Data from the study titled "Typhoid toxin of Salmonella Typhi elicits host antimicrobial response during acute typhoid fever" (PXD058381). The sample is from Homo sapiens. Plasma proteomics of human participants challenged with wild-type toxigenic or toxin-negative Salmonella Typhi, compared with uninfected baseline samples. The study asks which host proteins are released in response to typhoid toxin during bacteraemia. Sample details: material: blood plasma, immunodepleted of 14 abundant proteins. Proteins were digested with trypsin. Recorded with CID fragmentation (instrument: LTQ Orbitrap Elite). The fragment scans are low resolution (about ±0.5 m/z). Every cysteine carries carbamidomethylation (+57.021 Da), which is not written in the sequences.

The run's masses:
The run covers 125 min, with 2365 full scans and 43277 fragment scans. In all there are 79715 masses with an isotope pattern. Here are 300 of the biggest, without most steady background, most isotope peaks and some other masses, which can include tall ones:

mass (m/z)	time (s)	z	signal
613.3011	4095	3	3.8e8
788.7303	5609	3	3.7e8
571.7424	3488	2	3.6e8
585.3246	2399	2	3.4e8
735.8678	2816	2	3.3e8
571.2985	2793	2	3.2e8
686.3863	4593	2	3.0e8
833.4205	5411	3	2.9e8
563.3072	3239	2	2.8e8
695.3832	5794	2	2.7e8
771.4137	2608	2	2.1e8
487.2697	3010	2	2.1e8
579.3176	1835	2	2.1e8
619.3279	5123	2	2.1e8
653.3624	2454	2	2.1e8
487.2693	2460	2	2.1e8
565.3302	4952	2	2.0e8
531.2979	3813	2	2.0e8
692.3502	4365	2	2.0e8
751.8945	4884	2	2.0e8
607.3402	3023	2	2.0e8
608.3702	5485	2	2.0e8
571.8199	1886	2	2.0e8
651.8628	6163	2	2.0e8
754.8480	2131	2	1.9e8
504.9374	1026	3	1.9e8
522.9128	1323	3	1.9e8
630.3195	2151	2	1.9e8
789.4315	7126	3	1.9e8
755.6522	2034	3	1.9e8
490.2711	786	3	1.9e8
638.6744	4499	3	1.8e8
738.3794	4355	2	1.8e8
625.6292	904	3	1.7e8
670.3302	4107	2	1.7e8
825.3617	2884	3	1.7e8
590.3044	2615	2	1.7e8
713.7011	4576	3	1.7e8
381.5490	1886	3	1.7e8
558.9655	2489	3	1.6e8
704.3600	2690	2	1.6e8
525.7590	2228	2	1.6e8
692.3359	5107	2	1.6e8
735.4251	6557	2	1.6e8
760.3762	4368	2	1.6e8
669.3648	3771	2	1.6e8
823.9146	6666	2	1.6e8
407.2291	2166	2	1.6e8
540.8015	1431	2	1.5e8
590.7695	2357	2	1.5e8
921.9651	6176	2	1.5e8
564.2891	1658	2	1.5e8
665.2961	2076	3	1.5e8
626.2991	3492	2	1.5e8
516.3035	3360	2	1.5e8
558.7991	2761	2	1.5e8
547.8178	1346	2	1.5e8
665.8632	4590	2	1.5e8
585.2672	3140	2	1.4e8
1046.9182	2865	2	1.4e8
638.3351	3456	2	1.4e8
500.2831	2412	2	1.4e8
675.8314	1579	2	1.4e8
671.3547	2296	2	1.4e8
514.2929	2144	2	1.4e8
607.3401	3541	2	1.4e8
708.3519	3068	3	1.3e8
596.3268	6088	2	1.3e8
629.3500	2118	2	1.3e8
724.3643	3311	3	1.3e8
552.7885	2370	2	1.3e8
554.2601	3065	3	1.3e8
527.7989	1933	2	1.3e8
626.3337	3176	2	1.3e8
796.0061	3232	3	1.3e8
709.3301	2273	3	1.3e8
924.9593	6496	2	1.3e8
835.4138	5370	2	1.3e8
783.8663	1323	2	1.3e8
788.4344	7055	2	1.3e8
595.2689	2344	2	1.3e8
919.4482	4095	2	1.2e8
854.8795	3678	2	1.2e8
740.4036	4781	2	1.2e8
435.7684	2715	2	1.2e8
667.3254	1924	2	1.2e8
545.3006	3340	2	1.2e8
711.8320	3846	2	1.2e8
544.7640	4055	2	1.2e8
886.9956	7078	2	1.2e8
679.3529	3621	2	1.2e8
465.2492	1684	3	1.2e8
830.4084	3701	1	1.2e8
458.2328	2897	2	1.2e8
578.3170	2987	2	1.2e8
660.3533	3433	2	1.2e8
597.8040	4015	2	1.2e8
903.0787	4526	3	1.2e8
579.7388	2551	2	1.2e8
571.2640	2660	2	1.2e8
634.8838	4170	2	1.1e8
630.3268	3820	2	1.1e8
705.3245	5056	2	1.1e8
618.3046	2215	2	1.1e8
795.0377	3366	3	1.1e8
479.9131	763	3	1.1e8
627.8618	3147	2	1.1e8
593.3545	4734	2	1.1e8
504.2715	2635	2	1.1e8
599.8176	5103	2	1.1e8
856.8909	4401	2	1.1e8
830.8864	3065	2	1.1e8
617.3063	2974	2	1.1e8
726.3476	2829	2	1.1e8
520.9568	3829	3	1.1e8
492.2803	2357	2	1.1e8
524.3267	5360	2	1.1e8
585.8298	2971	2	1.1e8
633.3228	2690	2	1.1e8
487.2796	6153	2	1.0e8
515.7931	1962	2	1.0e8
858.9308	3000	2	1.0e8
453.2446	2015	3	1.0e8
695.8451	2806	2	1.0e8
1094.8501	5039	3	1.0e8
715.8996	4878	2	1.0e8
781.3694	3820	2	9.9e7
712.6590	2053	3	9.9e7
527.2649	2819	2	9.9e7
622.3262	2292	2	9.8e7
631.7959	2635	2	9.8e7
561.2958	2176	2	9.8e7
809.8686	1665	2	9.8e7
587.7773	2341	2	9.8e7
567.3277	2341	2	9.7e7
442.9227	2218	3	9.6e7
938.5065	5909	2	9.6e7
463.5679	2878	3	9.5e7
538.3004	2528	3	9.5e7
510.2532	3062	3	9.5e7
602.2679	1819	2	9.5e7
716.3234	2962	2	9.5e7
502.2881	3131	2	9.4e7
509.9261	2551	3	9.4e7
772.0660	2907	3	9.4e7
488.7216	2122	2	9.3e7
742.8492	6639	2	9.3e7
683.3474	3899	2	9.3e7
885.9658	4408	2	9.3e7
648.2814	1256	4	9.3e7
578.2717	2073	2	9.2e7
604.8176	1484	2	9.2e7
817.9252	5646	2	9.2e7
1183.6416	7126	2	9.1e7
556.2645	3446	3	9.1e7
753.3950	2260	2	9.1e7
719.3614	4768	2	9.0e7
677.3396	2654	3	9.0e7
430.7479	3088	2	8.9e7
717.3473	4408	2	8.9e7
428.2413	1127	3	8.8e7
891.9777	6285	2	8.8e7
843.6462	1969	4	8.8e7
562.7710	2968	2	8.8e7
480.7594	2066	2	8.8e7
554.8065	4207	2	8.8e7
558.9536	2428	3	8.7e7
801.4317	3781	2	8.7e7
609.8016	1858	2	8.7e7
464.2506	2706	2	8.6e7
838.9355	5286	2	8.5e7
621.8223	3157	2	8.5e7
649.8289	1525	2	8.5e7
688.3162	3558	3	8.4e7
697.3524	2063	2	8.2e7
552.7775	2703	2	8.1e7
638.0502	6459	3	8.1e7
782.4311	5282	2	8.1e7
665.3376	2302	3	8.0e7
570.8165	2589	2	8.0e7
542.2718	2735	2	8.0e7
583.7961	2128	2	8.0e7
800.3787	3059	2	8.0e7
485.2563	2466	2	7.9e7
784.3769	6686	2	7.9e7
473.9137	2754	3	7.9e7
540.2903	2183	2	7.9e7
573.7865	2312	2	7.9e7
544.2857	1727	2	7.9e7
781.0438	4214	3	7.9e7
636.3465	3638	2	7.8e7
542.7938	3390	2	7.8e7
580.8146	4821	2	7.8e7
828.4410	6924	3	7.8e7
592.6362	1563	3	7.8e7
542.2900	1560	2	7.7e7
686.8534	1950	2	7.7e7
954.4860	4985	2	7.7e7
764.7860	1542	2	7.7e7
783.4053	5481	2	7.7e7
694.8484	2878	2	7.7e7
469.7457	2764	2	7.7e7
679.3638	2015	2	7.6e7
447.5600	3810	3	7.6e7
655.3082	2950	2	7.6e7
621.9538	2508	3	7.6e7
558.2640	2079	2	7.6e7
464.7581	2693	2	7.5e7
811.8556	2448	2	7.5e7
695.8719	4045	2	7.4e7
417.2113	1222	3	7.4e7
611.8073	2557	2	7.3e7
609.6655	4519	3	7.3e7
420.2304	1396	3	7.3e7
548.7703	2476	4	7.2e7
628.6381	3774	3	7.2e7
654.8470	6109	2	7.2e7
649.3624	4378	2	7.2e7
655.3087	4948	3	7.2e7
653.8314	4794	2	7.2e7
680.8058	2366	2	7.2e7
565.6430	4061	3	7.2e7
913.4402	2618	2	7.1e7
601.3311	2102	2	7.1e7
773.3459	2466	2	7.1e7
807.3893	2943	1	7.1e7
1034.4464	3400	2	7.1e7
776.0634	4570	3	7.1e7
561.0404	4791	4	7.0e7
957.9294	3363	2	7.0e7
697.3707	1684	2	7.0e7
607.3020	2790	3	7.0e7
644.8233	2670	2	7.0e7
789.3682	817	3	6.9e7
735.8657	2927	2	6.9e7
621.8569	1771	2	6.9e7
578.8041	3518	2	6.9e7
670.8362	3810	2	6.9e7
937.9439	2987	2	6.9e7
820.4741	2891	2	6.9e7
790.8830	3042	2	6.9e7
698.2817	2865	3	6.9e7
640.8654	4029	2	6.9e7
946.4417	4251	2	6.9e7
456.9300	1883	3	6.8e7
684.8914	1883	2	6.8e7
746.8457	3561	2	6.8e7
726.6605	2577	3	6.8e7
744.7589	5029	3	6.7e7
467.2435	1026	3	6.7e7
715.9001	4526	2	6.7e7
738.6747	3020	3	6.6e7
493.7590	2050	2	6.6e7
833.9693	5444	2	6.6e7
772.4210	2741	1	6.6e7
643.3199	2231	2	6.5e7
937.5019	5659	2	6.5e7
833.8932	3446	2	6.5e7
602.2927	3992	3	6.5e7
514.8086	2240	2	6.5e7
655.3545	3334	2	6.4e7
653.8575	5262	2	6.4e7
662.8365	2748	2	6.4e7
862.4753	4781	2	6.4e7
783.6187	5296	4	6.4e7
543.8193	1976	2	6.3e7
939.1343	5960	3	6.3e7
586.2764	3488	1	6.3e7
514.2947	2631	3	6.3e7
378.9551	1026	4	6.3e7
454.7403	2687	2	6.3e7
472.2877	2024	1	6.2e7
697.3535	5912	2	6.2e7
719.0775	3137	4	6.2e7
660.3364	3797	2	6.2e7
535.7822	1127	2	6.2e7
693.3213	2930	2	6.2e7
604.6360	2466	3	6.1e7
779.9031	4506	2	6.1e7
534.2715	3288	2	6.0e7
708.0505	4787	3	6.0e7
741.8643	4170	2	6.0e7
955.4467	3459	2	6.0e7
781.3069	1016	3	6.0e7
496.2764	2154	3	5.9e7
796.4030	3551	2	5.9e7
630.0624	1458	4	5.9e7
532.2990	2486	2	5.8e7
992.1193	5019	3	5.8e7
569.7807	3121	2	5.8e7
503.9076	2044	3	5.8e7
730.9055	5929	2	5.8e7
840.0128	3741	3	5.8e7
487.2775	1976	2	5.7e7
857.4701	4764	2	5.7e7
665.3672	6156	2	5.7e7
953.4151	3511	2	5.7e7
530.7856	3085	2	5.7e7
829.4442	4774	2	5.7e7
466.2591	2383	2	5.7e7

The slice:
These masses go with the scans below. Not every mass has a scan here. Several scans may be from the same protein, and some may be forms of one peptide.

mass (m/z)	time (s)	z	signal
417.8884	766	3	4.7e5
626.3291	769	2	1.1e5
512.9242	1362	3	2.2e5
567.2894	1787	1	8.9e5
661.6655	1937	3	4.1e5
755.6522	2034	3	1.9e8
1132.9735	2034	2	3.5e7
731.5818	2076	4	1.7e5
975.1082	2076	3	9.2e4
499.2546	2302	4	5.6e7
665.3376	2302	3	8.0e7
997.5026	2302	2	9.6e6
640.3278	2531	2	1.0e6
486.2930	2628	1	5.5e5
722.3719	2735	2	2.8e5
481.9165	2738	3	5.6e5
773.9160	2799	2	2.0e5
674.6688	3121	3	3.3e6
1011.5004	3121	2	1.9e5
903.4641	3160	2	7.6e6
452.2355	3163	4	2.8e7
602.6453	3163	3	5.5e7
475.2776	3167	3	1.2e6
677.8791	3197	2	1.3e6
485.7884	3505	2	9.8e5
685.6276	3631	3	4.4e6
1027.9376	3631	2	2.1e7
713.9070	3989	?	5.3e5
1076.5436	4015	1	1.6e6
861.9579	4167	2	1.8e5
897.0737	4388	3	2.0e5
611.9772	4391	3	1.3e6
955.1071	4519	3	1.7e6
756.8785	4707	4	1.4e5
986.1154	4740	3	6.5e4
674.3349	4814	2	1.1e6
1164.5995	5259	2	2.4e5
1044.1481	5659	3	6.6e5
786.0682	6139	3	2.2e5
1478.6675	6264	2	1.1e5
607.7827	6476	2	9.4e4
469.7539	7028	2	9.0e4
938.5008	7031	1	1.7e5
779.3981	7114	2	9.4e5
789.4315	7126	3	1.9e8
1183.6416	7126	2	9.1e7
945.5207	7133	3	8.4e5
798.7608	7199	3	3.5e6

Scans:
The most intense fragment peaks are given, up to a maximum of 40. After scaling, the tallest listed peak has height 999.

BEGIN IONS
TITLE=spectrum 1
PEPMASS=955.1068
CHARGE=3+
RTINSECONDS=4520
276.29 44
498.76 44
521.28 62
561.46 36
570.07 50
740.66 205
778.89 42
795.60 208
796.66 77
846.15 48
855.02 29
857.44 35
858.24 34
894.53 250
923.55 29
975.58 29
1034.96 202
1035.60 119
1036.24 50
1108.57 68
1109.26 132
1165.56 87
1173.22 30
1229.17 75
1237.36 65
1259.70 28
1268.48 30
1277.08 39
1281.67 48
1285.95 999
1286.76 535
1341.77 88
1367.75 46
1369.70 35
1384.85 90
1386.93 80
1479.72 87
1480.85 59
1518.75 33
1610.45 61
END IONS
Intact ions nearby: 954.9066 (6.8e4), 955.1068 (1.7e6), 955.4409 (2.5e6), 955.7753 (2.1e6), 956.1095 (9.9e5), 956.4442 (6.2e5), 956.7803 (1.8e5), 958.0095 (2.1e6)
Ranking:
  [Formyl]-HQPQEFPTYVEPTNDEICEAFRK [40%]
  other [60%]
From: Vitamin D-binding protein (GC, P02774), if the peptide is right
Peak labels: {"b2-H2O": 276.29, "y4": 521.28, "y12^2": 740.66, "b6": 795.60, "b6 13C": 796.66, "y22-H2O^3 or y22-NH3^3": 894.53, "y7": 923.55, "b8-H2O": 975.58, "y17^2": 1034.96, "y18^2": 1108.57, "y19^2": 1173.22, "y20^2": 1237.36, "y10": 1281.67, "y21^2": 1285.95, "b11-NH3": 1367.75, "b11": 1384.85, "y12": 1479.72, "y12 13C": 1480.85}

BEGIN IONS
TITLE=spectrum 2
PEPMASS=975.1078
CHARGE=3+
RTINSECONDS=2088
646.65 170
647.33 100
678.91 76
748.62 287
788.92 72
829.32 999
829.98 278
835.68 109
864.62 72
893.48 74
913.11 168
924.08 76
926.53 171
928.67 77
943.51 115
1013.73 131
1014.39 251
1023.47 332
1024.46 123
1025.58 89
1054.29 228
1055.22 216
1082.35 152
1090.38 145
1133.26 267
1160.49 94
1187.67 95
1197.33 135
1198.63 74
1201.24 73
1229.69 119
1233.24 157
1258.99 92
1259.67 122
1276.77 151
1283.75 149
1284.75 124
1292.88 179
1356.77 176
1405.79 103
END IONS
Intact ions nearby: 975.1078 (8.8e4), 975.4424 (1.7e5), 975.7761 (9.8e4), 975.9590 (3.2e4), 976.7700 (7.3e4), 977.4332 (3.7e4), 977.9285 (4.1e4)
Ranking:
  TSALSAKSCESNSPFPVHPGTAECCTK [90%]
From: Vitamin D-binding protein (GC, P02774)
Peak labels: {"y12^2": 678.91, "y15-H2O^2": 835.68, "y8": 926.53, "y9": 1023.47, "y9 13C": 1024.46, "y20^2": 1133.26, "y10": 1160.49, "y21^2": 1197.33, "b24^2": 1258.99, "y11": 1259.67, "y12": 1356.77}

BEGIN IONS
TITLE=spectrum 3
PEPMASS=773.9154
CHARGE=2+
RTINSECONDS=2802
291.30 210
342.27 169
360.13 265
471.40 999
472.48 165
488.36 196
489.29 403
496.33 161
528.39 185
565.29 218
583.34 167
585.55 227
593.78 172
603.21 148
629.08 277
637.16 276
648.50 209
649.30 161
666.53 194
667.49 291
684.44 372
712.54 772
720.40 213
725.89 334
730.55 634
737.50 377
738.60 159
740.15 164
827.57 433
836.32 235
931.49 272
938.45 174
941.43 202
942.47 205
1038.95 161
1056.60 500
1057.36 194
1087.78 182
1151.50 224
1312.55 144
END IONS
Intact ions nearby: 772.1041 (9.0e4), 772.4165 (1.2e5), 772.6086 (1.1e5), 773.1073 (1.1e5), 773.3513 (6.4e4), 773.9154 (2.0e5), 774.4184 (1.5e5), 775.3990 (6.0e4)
Ranking:
  [Formyl]-VYSLNDDLKPAKR [70%]
  other [30%]
From: Complement C5 (C5, P01031), if the peptide is right
Peak labels: {"b2": 291.30, "b3-H2O": 360.13, "y4": 471.40, "y4 13C": 472.48, "y10^2": 585.55, "y11^2": 629.08, "y6": 712.54, "b6": 720.40, "y7": 827.57, "b8-NH3": 931.49, "y8": 942.47, "y9": 1056.60}

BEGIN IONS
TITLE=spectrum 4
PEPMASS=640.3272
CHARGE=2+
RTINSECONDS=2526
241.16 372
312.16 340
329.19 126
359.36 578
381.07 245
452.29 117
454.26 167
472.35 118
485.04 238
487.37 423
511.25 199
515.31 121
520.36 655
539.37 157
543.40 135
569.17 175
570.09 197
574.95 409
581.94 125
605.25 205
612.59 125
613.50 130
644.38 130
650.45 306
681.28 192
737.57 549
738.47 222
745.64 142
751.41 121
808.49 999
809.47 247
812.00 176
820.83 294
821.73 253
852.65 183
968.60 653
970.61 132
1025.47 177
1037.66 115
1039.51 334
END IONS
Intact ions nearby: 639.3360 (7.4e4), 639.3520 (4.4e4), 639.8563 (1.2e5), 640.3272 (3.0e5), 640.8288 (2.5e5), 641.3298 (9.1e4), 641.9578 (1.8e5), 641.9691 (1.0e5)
Ranking:
  [Formyl]-IVACASYKPSR [85%]
  other [15%]
From: Complement C5 (C5, P01031)
Peak labels: {"b2": 241.16, "b3": 312.16, "y3": 359.36, "b4-H2O": 454.26, "b4": 472.35, "y8^2": 485.04, "y4": 487.37, "y9^2": 520.36, "b5": 543.40, "y10^2": 570.09, "y5": 650.45, "y6": 737.57, "y6 13C": 738.47, "y7": 808.49, "y7 13C": 809.47, "y8": 968.60, "y9": 1039.51}

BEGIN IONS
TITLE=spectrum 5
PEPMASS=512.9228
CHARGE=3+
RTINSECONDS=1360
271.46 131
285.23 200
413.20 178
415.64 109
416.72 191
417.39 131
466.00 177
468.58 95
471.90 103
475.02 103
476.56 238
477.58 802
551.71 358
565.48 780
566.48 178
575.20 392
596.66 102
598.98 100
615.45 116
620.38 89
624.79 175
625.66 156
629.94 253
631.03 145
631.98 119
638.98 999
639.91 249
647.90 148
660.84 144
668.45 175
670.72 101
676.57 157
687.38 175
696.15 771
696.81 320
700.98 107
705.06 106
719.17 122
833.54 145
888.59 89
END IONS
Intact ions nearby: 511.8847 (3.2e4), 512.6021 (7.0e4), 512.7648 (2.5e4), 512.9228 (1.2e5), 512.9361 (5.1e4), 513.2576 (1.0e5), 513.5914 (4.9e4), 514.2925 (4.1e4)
Ranking:
  [Formyl]-RRVEPYGENFNK [65%]
  other [35%]
From: Apolipoprotein A-IV (APOA4, P06727), if the peptide is right
Peak labels: {"b4^2": 285.23, "b6^2": 415.64, "b9^2": 565.48, "y10^2": 598.98, "b10-H2O^2": 629.94, "b10^2": 638.98, "b11^2": 696.15}

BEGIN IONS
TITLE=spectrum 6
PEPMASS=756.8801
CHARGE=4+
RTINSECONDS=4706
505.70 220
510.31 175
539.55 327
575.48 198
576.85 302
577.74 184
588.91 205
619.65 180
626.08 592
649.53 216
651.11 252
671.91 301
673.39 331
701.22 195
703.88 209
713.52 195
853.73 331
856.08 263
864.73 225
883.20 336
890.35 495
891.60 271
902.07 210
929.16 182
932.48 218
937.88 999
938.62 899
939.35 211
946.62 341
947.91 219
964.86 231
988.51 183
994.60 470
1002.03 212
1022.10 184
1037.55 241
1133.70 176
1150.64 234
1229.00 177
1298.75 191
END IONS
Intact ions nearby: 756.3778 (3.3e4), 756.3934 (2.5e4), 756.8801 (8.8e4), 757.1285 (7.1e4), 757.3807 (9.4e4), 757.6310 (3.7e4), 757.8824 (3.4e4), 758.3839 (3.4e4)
Ranking:
  M[Oxidation]PITYD[Dehydrated]NGFLFIHTDKPVYTPDQSVK [25%]
  M[Oxidation]PIT[Dehydrated]YDNGFLFIHTDKPVYTPDQSVK [10%]
  other [65%]
The peaks do not settle the modification site.
From: Complement C5 (C5, P01031), if the peptide is right
Peak labels, taking the likeliest candidate: {"y15^3": 576.85, "y16^3": 626.08, "b11^2": 649.53, "y6": 673.39, "y15^2": 864.73, "b8": 890.35, "y16-H2O^2": 929.16, "b16^2": 946.62, "y17^2": 994.60, "b9": 1037.55, "y10": 1133.70, "b10": 1150.64}

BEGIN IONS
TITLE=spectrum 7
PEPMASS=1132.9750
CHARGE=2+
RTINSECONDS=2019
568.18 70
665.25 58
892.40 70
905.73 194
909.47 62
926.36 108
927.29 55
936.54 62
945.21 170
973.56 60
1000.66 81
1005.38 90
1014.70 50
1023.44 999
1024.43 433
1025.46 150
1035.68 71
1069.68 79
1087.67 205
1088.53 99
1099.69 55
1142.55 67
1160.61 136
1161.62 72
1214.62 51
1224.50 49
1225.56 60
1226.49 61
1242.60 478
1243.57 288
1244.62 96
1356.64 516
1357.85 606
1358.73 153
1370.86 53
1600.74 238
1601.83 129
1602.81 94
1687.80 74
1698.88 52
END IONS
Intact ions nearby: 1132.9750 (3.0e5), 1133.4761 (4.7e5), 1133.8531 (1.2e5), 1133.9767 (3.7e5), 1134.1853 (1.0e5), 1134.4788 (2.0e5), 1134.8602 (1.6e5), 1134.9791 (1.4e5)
Against scan 2, this peptide measures about 658.37 Da lighter. The peaks in common include that scan's y8, y9, y10 and y12.
Ranking:
  SCESNSPFPVHPGTAECCTK [90%]
From: Vitamin D-binding protein (GC, P02774)
Peak labels: {"y4": 568.18, "b6": 665.25, "y8": 926.36, "y8 13C": 927.29, "y17^2": 945.21, "y18-H2O^2 or b18-H2O^2": 1000.66, "y9-H2O": 1005.38, "y9": 1023.44, "y9 13C": 1024.43, "y10-H2O": 1142.55, "y10": 1160.61, "y10 13C": 1161.62, "a11": 1214.62, "b11-H2O": 1224.50, "b11-NH3": 1225.56, "b11": 1242.60, "b11 13C": 1243.57, "y12": 1356.64, "y14": 1600.74, "y14 13C": 1601.83, "y15": 1687.80}

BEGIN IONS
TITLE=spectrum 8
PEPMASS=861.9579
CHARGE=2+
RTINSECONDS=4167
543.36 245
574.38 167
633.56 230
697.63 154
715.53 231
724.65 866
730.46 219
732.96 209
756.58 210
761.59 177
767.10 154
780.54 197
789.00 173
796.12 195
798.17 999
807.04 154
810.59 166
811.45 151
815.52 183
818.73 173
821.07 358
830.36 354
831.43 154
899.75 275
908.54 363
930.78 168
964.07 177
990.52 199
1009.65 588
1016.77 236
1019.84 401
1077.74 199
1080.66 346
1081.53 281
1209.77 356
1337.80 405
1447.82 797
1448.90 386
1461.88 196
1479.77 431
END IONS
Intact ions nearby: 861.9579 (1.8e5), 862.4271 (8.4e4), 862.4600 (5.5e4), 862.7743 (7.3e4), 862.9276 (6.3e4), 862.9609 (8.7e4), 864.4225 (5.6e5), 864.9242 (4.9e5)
Ranking:
  KFPS[Formyl]GTFEQVSQLVK [25%]
  KFPSGT[Formyl]FEQVSQLVK [10%]
  other [65%]
The peaks do not settle the modification site.
From: Vitamin D-binding protein (GC, P02774), if the peptide is right
Peak labels, taking the likeliest candidate: {"y5": 574.38, "y13-H2O^2": 715.53, "y13^2": 724.65, "b14^2 or y14-H2O^2": 789.00, "y14^2": 798.17, "y9": 1077.74, "y13": 1447.82, "y13 13C": 1448.90}

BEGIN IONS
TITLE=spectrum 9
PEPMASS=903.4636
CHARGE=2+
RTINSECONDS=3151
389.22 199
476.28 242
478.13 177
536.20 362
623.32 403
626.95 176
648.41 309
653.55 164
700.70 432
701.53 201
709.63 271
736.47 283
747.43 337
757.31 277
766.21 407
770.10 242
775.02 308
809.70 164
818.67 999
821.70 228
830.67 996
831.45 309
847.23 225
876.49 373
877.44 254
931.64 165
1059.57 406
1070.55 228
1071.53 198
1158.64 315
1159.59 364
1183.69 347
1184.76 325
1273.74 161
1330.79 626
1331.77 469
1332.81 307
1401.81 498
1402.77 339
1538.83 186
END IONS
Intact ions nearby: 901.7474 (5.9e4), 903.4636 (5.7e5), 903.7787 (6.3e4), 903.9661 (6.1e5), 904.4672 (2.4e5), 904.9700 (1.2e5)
Ranking:
  LGPHAGDVEGHLSFLEK [99%]
From: Apolipoprotein A-IV (APOA4, P06727)
Peak labels: {"y3": 389.22, "b5": 476.28, "y4 or b11^2": 536.20, "y5": 623.32, "b13-H2O^2": 626.95, "b7": 648.41, "b14^2": 709.63, "y6": 736.47, "b8": 747.43, "b15^2": 766.21, "y14^2": 770.10, "y15-H2O^2": 809.70, "y15^2": 818.67, "b16-H2O^2": 821.70, "b16^2": 830.67, "y16^2": 847.23, "b9": 876.49, "b9 13C": 877.44, "y9": 1059.57, "b11": 1070.55, "y10": 1158.64, "b12": 1183.69, "b12 13C": 1184.76, "y11": 1273.74, "y12": 1330.79, "y12 13C": 1331.77, "y13": 1401.81, "y13 13C": 1402.77, "y14": 1538.83}

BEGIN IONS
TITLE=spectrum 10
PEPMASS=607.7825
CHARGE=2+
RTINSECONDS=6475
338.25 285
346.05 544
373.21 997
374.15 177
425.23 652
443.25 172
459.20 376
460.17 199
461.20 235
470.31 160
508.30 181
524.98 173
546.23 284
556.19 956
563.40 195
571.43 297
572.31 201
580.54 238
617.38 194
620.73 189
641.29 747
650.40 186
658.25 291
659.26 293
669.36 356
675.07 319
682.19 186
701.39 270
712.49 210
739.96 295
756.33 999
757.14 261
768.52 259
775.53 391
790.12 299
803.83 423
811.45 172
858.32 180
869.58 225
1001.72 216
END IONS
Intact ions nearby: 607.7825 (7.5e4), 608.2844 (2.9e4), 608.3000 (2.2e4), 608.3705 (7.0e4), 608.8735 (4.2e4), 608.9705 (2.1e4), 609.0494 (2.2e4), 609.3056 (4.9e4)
Ranking:
  [Formyl]-EGMLSIMSYR [90%]
From: Complement C5 (C5, P01031)
Peak labels: {"y2": 338.25, "b3": 346.05, "y3": 425.23, "b4": 459.20, "b5": 546.23, "y4": 556.19, "b6-H2O": 641.29, "b6": 659.26, "y5": 669.36, "y6": 756.33, "y6 13C": 757.14, "y7": 869.58}

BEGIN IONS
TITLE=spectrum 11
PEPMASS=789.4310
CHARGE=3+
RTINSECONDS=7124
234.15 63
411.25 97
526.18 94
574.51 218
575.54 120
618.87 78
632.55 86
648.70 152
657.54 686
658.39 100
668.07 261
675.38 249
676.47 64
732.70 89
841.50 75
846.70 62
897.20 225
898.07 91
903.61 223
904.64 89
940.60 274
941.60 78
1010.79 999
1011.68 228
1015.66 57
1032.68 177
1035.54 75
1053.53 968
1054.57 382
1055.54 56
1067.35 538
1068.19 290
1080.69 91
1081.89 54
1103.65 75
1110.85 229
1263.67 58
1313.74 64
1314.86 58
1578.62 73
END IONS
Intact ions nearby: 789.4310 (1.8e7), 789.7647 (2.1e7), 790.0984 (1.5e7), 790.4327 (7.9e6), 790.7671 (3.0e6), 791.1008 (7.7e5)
Ranking:
  VPTADLEDVLPLAEDITNILSK [99%]
From: Vitamin D-binding protein (GC, P02774)
Peak labels: {"y2": 234.15, "y5": 574.51, "b12^2": 632.55, "y12-H2O^2": 648.70, "y12^2": 657.54, "b13^2": 668.07, "y6": 675.38, "y6 13C": 676.47, "b14^2": 732.70, "b8": 841.50, "b16^2": 846.70, "b17^2": 897.20, "y8": 903.61, "y8 13C": 904.64, "b9": 940.60, "b9 13C": 941.60, "b19^2": 1010.79, "y9-NH3": 1015.66, "y9": 1032.68, "b10": 1053.53, "b10 13C": 1054.57, "b20^2": 1067.35, "y10": 1103.65, "b21^2": 1110.85, "b12": 1263.67, "y12": 1313.74, "y12 13C": 1314.86}

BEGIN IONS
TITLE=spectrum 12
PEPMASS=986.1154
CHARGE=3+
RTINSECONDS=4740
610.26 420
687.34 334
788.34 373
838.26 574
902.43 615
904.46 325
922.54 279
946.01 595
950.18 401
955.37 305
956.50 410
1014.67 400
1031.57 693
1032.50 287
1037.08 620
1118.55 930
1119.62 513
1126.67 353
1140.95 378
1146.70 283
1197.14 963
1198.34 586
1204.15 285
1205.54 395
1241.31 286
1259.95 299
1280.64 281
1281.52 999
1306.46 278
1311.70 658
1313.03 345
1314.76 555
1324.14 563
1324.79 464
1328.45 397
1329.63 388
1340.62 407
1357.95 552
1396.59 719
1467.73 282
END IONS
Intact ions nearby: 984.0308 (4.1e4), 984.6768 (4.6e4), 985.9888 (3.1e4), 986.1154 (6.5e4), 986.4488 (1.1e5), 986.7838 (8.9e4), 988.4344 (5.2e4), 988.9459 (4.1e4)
Ranking:
  ELSSFID[Dehydrated]KGQELCADYSENTFTEYK [55%]
  ELSSFIDKGQE[Dehydrated]LCADYSENTFTEYK [15%]
  other [30%]
The peaks do not settle the modification site.
From: Vitamin D-binding protein (GC, P02774), if the peptide is right
Peak labels, taking the likeliest candidate: {"y5": 687.34, "y6": 788.34, "b15^2": 838.26, "y7 or b8": 902.43, "y8": 1031.57, "y8 13C": 1032.50, "y9": 1118.55, "y9 13C": 1119.62, "y19^2": 1140.95, "y20^2": 1197.14, "b22^2": 1259.95, "y10": 1281.52, "b23^2": 1324.14, "y23^2": 1357.95, "y11": 1396.59, "y12": 1467.73}

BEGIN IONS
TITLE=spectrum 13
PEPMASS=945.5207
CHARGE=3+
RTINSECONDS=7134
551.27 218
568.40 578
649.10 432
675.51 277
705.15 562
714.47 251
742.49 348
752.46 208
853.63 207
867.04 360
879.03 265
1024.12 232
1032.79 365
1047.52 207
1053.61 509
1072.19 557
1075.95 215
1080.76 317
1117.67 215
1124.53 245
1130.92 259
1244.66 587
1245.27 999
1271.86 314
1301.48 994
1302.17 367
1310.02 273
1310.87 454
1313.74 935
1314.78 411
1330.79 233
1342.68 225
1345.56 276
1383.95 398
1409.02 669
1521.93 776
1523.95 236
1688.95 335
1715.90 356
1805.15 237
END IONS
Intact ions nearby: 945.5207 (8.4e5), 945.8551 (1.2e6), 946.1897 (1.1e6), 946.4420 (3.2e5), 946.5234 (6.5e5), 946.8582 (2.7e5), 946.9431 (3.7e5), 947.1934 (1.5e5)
Ranking:
  [Formyl]-LAQKVPTADLEDVLPLAEDITNILSK [35%]
  other [65%]
From: Vitamin D-binding protein (GC, P02774), if the peptide is right
Peak labels: {"b5": 568.40, "y6": 675.51, "b13^2": 705.15, "b14-H2O^2": 752.46, "b19^2": 1024.12, "y9": 1032.79, "b10-H2O": 1047.52, "b20^2": 1080.76, "b21^2": 1130.92, "b23^2": 1244.66, "b24^2": 1301.48, "b12": 1310.02, "y12": 1313.74, "y12 13C": 1314.78, "b13": 1409.02, "b14": 1521.93}

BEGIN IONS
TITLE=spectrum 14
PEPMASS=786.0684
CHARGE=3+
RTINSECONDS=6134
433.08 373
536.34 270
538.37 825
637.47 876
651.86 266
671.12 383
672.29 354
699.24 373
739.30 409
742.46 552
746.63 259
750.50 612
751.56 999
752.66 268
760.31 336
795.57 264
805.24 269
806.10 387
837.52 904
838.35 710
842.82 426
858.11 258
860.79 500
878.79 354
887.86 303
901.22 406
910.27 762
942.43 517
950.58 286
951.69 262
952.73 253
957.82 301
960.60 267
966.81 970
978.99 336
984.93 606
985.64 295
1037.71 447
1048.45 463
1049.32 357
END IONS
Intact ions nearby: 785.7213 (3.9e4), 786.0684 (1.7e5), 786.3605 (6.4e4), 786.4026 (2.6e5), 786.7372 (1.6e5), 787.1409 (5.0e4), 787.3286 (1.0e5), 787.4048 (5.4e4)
Ranking:
  [Formyl]-EFSHLGKEDFTSLSLVLYSR [55%]
  EFS[Formyl]HLGKEDFTSLSLVLYSR [20%]
  EFSHLGK[Formyl]EDFTSLSLVLYSR [10%]
The peaks do not settle the modification site.
From: Vitamin D-binding protein (GC, P02774)
Peak labels, taking the likeliest candidate: {"b9^2 or b14^3": 536.34, "y4": 538.37, "y5": 637.47, "b18^3 or b6": 699.24, "y6": 750.50, "b13^2": 760.31, "y7": 837.52, "y15^2": 858.11, "b15^2": 860.79, "b16^2": 910.27, "y8": 950.58, "b17^2": 966.81, "y9": 1037.71, "b18^2": 1048.45}

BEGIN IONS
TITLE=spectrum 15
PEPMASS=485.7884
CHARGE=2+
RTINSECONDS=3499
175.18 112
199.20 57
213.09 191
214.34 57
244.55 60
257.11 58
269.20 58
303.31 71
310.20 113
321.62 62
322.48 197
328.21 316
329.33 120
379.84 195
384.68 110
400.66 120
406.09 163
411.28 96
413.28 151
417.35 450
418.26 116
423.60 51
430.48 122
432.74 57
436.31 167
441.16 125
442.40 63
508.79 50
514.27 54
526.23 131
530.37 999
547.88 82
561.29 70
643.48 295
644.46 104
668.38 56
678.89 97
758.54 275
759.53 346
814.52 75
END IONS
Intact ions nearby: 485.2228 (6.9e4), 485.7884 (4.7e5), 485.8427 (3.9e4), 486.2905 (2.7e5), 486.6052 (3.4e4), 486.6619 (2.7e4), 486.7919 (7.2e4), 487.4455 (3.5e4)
Ranking:
  VEVLINAGR [99%]
From: Laminin subunit alpha-5 (LAMA5, O15230)
Peak labels: {"y1": 175.18, "y3": 303.31, "b3-H2O": 310.20, "y6^2": 322.48, "b3": 328.21, "y4": 417.35, "y4 13C": 418.26, "y8^2": 436.31, "y5": 530.37, "y6": 643.48, "y6 13C": 644.46, "b6": 668.38}

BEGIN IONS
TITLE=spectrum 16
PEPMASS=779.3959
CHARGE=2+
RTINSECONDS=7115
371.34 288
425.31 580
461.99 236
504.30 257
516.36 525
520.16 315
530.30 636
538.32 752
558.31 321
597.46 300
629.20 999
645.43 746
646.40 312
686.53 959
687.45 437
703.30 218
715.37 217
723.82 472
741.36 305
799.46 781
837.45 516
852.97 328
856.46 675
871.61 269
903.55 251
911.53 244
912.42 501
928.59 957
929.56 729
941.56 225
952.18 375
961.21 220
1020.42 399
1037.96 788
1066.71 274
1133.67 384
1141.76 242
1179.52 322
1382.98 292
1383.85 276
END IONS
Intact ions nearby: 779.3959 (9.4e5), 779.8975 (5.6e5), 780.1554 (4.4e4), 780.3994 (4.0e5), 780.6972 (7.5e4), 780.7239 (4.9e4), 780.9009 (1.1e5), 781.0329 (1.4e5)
Ranking:
  [Formyl]-EDFTSLSLVLYSR [35%]
  other [65%]
From: Vitamin D-binding protein (GC, P02774), if the peptide is right
Peak labels: {"y3": 425.31, "b4-NH3": 504.30, "y4": 538.32, "b6-H2O": 703.30, "y7": 837.45, "b8-H2O": 903.55, "b9": 1020.42, "b10": 1133.67}

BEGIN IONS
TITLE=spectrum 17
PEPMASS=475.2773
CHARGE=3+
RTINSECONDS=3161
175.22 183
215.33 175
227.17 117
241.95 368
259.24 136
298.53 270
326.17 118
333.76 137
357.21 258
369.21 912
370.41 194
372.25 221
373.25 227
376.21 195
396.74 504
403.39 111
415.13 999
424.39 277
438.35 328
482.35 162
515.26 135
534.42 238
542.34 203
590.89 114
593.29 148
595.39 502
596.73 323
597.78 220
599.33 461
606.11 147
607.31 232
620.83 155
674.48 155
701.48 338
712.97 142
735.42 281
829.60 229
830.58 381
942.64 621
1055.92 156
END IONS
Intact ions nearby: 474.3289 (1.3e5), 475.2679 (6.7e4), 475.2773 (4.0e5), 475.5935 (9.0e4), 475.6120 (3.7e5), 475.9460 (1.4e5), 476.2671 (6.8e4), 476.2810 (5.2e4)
Ranking:
  [Gln->pyro-Glu]-QWALLTGLVGARR [90%]
From: Spectrin beta chain, non-erythrocytic 4 (SPTBN4, Q9H254)
Peak labels: {"y1": 175.22, "b3": 369.21, "y8^2": 415.13, "y12^3": 438.35, "b4": 482.35, "b5": 595.39, "b7-H2O": 735.42, "y8": 829.60, "y9": 942.64}

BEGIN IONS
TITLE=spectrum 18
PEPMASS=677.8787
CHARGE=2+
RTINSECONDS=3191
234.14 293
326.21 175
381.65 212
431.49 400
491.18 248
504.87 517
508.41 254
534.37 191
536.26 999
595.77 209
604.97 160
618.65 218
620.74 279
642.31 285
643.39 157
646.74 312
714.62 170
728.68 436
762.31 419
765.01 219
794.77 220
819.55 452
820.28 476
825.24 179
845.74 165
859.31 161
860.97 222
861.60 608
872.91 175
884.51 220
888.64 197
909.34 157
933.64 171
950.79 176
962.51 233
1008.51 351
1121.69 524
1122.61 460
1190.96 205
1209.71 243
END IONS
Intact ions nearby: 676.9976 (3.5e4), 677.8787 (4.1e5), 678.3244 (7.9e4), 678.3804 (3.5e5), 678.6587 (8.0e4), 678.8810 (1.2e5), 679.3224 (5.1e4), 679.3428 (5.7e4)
Ranking:
  [Formyl]-RTHLPEVFLSK [65%]
  RT[Formyl]HLPEVFLSK [10%]
  other [25%]
The peaks do not settle the modification site.
From: Vitamin D-binding protein (GC, P02774), if the peptide is right
Peak labels, taking the likeliest candidate: {"y2": 234.14, "b6^2": 381.65, "b7^2": 431.49, "b8^2": 504.87, "a4": 508.41, "b4": 536.26, "b10^2": 604.97, "b6": 762.31, "y7": 819.55, "b7": 861.60, "b8": 1008.51, "b9": 1121.69, "b9 13C": 1122.61}

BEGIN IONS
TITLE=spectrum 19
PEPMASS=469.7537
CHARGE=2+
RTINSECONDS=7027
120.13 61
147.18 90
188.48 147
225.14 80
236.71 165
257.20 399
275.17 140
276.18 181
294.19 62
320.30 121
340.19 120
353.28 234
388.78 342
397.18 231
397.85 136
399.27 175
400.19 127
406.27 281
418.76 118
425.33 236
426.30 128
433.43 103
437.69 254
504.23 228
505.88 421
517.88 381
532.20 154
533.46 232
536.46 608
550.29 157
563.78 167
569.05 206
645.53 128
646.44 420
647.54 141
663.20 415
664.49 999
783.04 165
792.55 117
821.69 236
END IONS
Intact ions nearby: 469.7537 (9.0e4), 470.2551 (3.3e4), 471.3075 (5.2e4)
Ranking:
  [Formyl]-VFQFLEK [85%]
  other [15%]
From: Complement C5 (C5, P01031) (or a close relative)
Peak labels: {"immonium F": 120.13, "y1": 147.18, "b2-H2O": 257.20, "b2": 275.17, "y2": 276.18, "y6^2": 406.27, "b4-H2O": 532.20, "y4": 536.46, "b4": 550.29, "b5": 663.20, "y5": 664.49, "b6": 792.55}

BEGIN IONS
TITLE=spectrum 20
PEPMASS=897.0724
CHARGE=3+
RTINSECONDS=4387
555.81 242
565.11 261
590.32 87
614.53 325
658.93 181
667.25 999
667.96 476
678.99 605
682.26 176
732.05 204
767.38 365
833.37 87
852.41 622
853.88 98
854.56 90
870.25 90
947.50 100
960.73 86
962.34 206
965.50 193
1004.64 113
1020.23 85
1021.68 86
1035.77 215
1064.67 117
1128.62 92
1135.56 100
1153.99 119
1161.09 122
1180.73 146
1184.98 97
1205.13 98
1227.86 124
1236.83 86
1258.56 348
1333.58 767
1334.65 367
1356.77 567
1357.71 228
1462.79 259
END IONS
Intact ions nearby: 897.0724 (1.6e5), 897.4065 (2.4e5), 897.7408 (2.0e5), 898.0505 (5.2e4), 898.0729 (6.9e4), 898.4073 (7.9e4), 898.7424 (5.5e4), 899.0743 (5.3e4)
Ranking:
  HQPQEFPTYVEPTND[Dehydrated]EICEAFR [65%]
  HQPQEFPTYVEPTNDE[Dehydrated]ICEAFR [15%]
  HQPQEFPTYVEPT[Dehydrated]NDEICEAFR [10%]
The peaks do not settle the modification site.
From: Vitamin D-binding protein (GC, P02774)
Peak labels, taking the likeliest candidate: {"b9^2": 565.11, "b10^2": 614.53, "y11^2": 667.25, "b11^2": 678.99, "y5": 682.26, "y12^2": 732.05, "b6": 767.38, "b8-H2O": 947.50, "y16^2": 962.34, "b8": 965.50, "b17^2": 1004.64, "y8": 1021.68, "y17^2": 1035.77, "b9": 1128.62, "y9": 1135.56, "b20^2": 1184.98, "y11": 1333.58, "y11 13C": 1334.65, "b11": 1356.77, "b11 13C": 1357.71, "y12": 1462.79}

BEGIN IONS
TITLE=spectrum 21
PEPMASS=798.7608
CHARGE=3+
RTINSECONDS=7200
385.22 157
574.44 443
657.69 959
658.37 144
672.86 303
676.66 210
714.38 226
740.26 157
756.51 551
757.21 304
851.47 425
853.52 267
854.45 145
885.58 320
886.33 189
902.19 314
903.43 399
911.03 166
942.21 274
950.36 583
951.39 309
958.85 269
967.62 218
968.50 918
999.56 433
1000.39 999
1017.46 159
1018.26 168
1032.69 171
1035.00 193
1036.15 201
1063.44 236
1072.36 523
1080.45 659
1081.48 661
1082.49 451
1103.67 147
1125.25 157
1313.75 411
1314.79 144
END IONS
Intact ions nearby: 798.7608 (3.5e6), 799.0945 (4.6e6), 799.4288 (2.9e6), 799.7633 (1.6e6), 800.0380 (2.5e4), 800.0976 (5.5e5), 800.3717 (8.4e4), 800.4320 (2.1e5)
Ranking:
  [Formyl]-VPTADLEDVLPLAEDITNILSK [30%]
  VPT[Formyl]ADLEDVLPLAEDITNILSK [10%]
  other [60%]
The peaks do not settle the modification site.
From: Vitamin D-binding protein (GC, P02774), if the peptide is right
Peak labels, taking the likeliest candidate: {"y5": 574.44, "y12^2": 657.69, "y6-NH3": 658.37, "b13-H2O^2": 672.86, "y13^2": 714.38, "b16-H2O^2 or b8-H2O": 851.47, "y16^2": 885.58, "b17-H2O^2": 902.19, "y8": 903.43, "b17^2": 911.03, "y17^2": 942.21, "b9": 968.50, "y18^2": 999.56, "y9": 1032.69, "y19^2": 1035.00, "b10-H2O": 1063.44, "b20-H2O^2": 1072.36, "b10 or b20^2": 1081.48, "y10": 1103.67, "y12": 1313.75, "y12 13C": 1314.79}

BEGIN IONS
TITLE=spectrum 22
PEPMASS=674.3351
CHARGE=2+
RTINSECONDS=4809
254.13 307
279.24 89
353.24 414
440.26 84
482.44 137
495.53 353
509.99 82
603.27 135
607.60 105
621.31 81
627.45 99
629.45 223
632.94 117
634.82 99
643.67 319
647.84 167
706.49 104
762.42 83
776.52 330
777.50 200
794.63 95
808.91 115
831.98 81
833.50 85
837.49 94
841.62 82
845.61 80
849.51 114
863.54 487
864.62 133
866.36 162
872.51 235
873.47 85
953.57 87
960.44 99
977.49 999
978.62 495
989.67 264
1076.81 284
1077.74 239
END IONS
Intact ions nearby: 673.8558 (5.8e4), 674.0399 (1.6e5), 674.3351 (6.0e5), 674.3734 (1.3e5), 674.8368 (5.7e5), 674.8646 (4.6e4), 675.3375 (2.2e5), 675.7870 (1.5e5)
Ranking:
  [Formyl]-DKVNSFFSTFK [80%]
  other [20%]
From: Apolipoprotein A-IV (APOA4, P06727), if the peptide is right
Peak labels: {"b2-H2O": 254.13, "b3-H2O": 353.24, "y4": 482.44, "y10^2": 603.27, "y5": 629.45, "y6": 776.52, "y6 13C": 777.50, "y7-H2O": 845.61, "b7-NH3": 849.51, "y7": 863.54, "y7 13C": 864.62, "b7": 866.36, "b8": 953.57, "y8": 977.49, "y8 13C": 978.62, "y9": 1076.81, "y9 13C": 1077.74}

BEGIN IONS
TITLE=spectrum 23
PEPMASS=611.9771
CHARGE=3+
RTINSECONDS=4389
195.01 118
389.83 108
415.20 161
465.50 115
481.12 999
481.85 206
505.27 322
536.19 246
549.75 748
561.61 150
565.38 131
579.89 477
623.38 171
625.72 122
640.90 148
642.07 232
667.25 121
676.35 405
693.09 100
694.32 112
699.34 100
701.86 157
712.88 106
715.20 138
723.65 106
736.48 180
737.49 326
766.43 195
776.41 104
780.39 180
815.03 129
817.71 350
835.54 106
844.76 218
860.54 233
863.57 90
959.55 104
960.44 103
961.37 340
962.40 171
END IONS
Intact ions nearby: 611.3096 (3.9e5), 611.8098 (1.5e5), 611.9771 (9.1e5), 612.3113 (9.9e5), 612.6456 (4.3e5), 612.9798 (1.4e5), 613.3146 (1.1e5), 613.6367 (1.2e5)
Ranking: no reliable match

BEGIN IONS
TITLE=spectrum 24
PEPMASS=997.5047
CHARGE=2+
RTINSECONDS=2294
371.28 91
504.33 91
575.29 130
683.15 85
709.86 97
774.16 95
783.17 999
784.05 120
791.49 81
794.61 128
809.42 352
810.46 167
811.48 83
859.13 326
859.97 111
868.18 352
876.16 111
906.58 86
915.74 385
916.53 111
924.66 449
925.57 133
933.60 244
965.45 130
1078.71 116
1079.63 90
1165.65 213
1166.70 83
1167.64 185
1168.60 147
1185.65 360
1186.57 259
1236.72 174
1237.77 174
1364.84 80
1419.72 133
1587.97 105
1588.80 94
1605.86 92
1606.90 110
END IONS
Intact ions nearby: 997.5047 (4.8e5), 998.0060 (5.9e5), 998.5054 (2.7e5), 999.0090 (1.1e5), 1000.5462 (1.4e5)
Ranking:
  ENADSLQASLRPHADELK [99%]
From: Apolipoprotein A-IV (APOA4, P06727)
Peak labels: {"y3-H2O": 371.28, "y4": 504.33, "y5": 575.29, "y12^2": 683.15, "y14-H2O^2": 774.16, "y14^2": 783.17, "y7-H2O": 791.49, "y7": 809.42, "y7 13C": 810.46, "b16-H2O^2": 859.13, "b16^2": 868.18, "y16^2": 876.16, "b17^2": 924.66, "y8": 965.45, "y9": 1078.71, "y9 13C": 1079.63, "y10": 1165.65, "y10 13C": 1166.70, "b11-H2O": 1167.64, "b11": 1185.65, "b11 13C": 1186.57, "y11": 1236.72, "y12": 1364.84, "b13": 1419.72, "b15": 1605.86, "b15 13C": 1606.90}

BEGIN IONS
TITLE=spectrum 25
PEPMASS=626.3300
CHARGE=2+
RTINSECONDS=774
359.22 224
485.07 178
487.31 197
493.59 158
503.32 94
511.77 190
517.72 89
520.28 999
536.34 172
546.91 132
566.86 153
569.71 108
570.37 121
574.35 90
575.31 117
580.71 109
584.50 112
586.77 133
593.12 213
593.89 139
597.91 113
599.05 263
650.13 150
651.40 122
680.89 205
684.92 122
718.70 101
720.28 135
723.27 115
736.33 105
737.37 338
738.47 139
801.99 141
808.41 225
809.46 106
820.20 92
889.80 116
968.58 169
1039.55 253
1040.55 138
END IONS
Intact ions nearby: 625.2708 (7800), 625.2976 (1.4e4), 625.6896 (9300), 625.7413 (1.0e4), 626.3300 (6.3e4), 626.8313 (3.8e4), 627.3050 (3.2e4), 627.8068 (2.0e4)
Relative to scan 4, this peptide measures about 27.99 Da lighter. Recurring here: scan 4's y3, y4, y6, y7, y8, y9 and y9^2.
Ranking:
  IVACASYKPSR [99%]
From: Complement C5 (C5, P01031)
Peak labels: {"y3": 359.22, "y4": 487.31, "y9^2": 520.28, "a6": 574.35, "y6": 737.37, "y6 13C": 738.47, "y7": 808.41, "y7 13C": 809.46, "y8": 968.58, "y9": 1039.55, "y9 13C": 1040.55}

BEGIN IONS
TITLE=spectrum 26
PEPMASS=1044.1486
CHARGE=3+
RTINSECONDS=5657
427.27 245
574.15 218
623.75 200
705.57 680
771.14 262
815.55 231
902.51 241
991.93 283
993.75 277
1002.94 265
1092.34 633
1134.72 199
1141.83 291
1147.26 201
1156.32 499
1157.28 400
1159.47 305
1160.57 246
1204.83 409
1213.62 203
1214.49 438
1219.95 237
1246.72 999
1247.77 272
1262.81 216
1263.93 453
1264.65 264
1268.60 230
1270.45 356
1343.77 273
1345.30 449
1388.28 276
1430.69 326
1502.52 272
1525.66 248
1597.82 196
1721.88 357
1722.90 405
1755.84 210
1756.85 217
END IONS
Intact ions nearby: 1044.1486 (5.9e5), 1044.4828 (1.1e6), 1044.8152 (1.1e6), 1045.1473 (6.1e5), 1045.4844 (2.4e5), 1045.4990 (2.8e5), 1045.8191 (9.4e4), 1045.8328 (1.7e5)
Ranking:
  [Formyl]-ELSSFIDKGQELCADYSENTFTEYKK [40%]
  other [60%]
From: Vitamin D-binding protein (GC, P02774), if the peptide is right
Peak labels: {"b4-H2O": 427.27, "y15^3 or y10^2": 623.75, "b6 or y11^2": 705.57, "y19^3": 771.14, "y6": 815.55, "y25^3": 991.93, "y18^2": 1092.34, "y19-H2O^2": 1147.26, "y19^2": 1156.32, "y9": 1159.47, "y9 13C": 1160.57, "y20-H2O^2": 1204.83, "y20^2": 1213.62, "y10": 1246.72, "y10 13C": 1247.77, "b11": 1262.81, "y21^2": 1270.45, "y22^2": 1343.77, "y24^2": 1430.69, "b15": 1721.88, "b15 13C": 1722.90, "y14": 1755.84, "y14 13C": 1756.85}

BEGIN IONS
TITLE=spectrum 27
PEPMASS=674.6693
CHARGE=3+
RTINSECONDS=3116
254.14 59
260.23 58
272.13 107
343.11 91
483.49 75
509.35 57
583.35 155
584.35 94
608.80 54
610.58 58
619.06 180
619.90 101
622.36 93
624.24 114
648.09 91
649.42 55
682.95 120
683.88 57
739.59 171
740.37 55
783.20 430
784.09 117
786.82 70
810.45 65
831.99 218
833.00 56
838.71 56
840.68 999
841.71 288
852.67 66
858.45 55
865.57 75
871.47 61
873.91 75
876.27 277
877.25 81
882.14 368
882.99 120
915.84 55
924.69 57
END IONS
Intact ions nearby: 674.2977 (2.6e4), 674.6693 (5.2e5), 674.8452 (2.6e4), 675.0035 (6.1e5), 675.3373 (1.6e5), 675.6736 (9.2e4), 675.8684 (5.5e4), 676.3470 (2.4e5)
Relative to scan 24, this peptide measures about 27.99 Da heavier. Recurring here: that scan's y12^2, y14^2 and y16^2. Moved by the same mass, divided by the ion's charge: that scan's b16^2 to 882.14.
Ranking:
  [Formyl]-ENADSLQASLRPHADELK [85%]
  other [15%]
From: Apolipoprotein A-IV (APOA4, P06727)
Peak labels: {"b2-H2O": 254.14, "y2": 260.23, "b2": 272.13, "b3": 343.11, "y10^2": 583.35, "y11^2": 619.06, "y17^3": 622.36, "y12^2": 682.95, "y13^2": 739.59, "y14^2": 783.20, "y15^2": 840.68, "y16^2": 876.27, "b16^2": 882.14}

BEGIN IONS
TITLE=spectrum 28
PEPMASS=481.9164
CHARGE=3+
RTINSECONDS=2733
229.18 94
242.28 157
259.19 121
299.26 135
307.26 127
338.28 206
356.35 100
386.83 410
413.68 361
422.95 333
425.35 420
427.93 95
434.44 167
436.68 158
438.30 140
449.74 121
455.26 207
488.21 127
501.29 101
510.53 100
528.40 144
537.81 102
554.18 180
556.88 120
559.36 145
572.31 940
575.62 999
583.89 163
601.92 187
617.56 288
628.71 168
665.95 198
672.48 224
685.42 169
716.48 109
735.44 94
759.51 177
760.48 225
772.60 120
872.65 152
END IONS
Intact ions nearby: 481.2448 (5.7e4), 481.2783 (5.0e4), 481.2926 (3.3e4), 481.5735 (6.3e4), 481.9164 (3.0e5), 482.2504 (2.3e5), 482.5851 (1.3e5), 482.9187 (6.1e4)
Ranking:
  LKEGMLSIM[Oxidation]SYR [99%]
From: Complement C5 (C5, P01031)
Peak labels: {"b2": 242.28, "y2": 338.28, "y6^2": 386.83, "y3": 425.35, "b8-H2O^2": 427.93, "y7-H2O^2": 434.44, "b9^2": 510.53, "b10^2": 554.18, "b5": 559.36, "y4": 572.31, "y10^2": 601.92, "y11^2": 665.95, "b6": 672.48, "y5": 685.42, "b7": 759.51, "y6": 772.60, "b8": 872.65}

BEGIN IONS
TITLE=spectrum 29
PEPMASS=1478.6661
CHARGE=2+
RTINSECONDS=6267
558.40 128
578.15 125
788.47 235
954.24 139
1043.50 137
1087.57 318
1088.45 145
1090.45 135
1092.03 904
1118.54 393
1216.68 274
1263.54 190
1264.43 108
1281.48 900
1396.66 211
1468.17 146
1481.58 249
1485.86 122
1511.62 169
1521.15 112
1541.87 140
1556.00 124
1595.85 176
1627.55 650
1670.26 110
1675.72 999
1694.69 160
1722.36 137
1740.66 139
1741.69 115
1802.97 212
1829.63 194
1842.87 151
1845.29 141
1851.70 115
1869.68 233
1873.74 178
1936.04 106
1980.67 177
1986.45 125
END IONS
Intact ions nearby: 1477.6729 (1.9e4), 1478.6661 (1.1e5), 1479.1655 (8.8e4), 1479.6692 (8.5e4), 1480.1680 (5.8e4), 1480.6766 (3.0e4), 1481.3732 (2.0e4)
Ranking: none found

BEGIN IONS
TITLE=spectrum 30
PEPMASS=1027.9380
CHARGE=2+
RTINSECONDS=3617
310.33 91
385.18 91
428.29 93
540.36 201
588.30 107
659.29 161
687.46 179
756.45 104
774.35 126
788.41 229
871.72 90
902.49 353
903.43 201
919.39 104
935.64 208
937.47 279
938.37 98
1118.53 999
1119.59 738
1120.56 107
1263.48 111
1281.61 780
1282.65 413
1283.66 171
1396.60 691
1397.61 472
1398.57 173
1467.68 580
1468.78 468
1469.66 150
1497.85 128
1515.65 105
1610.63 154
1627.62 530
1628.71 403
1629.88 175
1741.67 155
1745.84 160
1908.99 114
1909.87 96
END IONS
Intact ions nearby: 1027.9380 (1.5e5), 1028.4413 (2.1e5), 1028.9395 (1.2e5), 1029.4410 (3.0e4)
Ranking:
  GQELCADYSENTFTEYK [99%]
From: Vitamin D-binding protein (GC, P02774)
Peak labels: {"y2": 310.33, "b4": 428.29, "y4": 540.36, "b5": 588.30, "b6": 659.29, "y5": 687.46, "b7-H2O": 756.45, "b7": 774.35, "y6": 788.41, "y7": 902.49, "y7 13C": 903.43, "b8-H2O": 919.39, "y15^2": 935.64, "b8": 937.47, "b8 13C": 938.37, "y9": 1118.53, "y9 13C": 1119.59, "y10": 1281.61, "y10 13C": 1282.65, "y11": 1396.60, "y11 13C": 1397.61, "y12": 1467.68, "y12 13C": 1468.78, "b13": 1515.65, "y13-NH3": 1610.63, "y13": 1627.62, "y13 13C": 1628.71, "b15": 1745.84, "b16": 1908.99, "b16 13C": 1909.87}

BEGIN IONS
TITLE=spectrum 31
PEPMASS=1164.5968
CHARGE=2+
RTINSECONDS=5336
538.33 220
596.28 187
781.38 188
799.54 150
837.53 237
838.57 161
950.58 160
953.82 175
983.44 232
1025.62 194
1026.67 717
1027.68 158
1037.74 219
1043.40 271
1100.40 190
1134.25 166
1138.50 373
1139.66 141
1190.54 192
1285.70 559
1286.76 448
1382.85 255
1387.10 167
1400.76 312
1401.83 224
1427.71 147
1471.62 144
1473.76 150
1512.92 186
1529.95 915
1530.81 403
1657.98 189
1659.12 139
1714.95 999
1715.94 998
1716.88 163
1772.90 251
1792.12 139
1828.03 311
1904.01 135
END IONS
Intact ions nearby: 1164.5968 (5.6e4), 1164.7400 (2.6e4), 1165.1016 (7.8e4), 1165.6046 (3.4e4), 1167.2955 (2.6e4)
Ranking:
  EFSHLGKEDFTSLSLVLYSR [99%]
From: Vitamin D-binding protein (GC, P02774)
Peak labels: {"y4": 538.33, "b5-H2O": 596.28, "b7-H2O": 781.38, "b7": 799.54, "y7": 837.53, "y7 13C": 838.57, "y8": 950.58, "y18^2": 1026.67, "y9": 1037.74, "b9": 1043.40, "y19^2": 1100.40, "y10": 1138.50, "y10 13C": 1139.66, "b10": 1190.54, "y11": 1285.70, "y11 13C": 1286.76, "y12-H2O": 1382.85, "y12": 1400.76, "y12 13C": 1401.83, "b13-H2O": 1473.76, "y13": 1529.95, "y13 13C": 1530.81, "y14": 1657.98, "y14 13C": 1659.12, "y15": 1714.95, "y15 13C": 1715.94, "b16-H2O": 1772.90, "y16": 1828.03, "b17": 1904.01}

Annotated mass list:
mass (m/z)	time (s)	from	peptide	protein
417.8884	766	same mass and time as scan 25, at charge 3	IVACASYKPSR	C5
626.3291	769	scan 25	IVACASYKPSR	C5
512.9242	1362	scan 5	[Formyl]-RRVEPYGENFNK (uncertain)	APOA4, if the peptide is right
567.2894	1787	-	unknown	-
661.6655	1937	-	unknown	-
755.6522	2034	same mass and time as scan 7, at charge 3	SCESNSPFPVHPGTAECCTK	GC
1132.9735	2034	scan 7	SCESNSPFPVHPGTAECCTK	GC
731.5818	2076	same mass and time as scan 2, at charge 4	TSALSAKSCESNSPFPVHPGTAECCTK	GC
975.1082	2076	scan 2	TSALSAKSCESNSPFPVHPGTAECCTK	GC
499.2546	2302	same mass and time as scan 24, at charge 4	ENADSLQASLRPHADELK	APOA4
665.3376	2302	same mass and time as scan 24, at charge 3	ENADSLQASLRPHADELK	APOA4
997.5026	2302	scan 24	ENADSLQASLRPHADELK	APOA4
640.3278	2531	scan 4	[Formyl]-IVACASYKPSR	C5
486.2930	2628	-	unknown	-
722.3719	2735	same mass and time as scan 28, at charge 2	LKEGMLSIM[Oxidation]SYR	C5
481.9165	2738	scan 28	LKEGMLSIM[Oxidation]SYR	C5
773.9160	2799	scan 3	[Formyl]-VYSLNDDLKPAKR (uncertain)	C5, if the peptide is right
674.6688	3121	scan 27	[Formyl]-ENADSLQASLRPHADELK	APOA4
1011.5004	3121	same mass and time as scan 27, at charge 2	[Formyl]-ENADSLQASLRPHADELK	APOA4
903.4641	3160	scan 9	LGPHAGDVEGHLSFLEK	APOA4
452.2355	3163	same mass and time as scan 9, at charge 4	LGPHAGDVEGHLSFLEK	APOA4
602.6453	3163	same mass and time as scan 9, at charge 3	LGPHAGDVEGHLSFLEK	APOA4
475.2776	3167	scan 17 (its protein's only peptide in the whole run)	[Gln->pyro-Glu]-QWALLTGLVGARR	SPTBN4 (rests on one peptide)
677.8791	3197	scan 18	[Formyl]-RTHLPEVFLSK (uncertain)	GC, if the peptide is right
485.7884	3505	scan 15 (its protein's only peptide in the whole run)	VEVLINAGR	LAMA5 (rests on one peptide)
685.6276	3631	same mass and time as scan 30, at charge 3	GQELCADYSENTFTEYK	GC
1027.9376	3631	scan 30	GQELCADYSENTFTEYK	GC
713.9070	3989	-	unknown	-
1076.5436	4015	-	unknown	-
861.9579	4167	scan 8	KFPS[Formyl]GTFEQVSQLVK (only a guess)	GC, if the peptide is right
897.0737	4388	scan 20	HQPQEFPTYVEPTND[Dehydrated]EICEAFR (site uncertain)	GC
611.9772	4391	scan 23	unknown	-
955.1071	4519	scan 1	[Formyl]-HQPQEFPTYVEPTNDEICEAFRK (only a guess)	GC, if the peptide is right
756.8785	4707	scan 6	M[Oxidation]PITYD[Dehydrated]NGFLFIHTDKPVYTPDQSVK (only a guess)	C5, if the peptide is right
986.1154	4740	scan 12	ELSSFID[Dehydrated]KGQELCADYSENTFTEYK (uncertain)	GC, if the peptide is right
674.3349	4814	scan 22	[Formyl]-DKVNSFFSTFK (uncertain)	APOA4, if the peptide is right
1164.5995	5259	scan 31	EFSHLGKEDFTSLSLVLYSR	GC
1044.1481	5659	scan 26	[Formyl]-ELSSFIDKGQELCADYSENTFTEYKK (only a guess)	GC, if the peptide is right
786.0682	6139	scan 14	[Formyl]-EFSHLGKEDFTSLSLVLYSR (site uncertain)	GC
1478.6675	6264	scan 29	unknown	-
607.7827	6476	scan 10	[Formyl]-EGMLSIMSYR	C5
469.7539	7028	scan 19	[Formyl]-VFQFLEK	C5 (or a close relative)
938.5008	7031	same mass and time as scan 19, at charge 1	[Formyl]-VFQFLEK	C5 (or a close relative)
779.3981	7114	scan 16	[Formyl]-EDFTSLSLVLYSR (only a guess)	GC, if the peptide is right
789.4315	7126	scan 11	VPTADLEDVLPLAEDITNILSK	GC
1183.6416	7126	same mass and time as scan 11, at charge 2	VPTADLEDVLPLAEDITNILSK	GC
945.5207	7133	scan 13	[Formyl]-LAQKVPTADLEDVLPLAEDITNILSK (only a guess)	GC, if the peptide is right
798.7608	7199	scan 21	[Formyl]-VPTADLEDVLPLAEDITNILSK (only a guess)	GC, if the peptide is right

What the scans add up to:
- Scans 2, 7, 11, 14, 20, 30 and 31: 6 peptides of Vitamin D-binding protein (GC, P02774). These scans cover residues 31-50, 88-114, 128-149, 243-264 and 403-419 of its 474 residues. Scans 1, 8, 12, 13, 16, 18, 21 and 26 may belong here too.
- Scans 4, 10, 19, 25 and 28: 4 peptides of Complement C5 (C5, P01031). These scans cover residues 623-629, 1049-1060 and 1402-1412 of its 1676 residues. 1 of the peptides could also come from a close relative. Scans 3 and 6 may belong here too.
- Scans 9, 24 and 27: 2 peptides of Apolipoprotein A-IV (APOA4, P06727). These scans cover residues 170-187 and 329-345 of its 396 residues. Scans 5 and 22 may belong here too.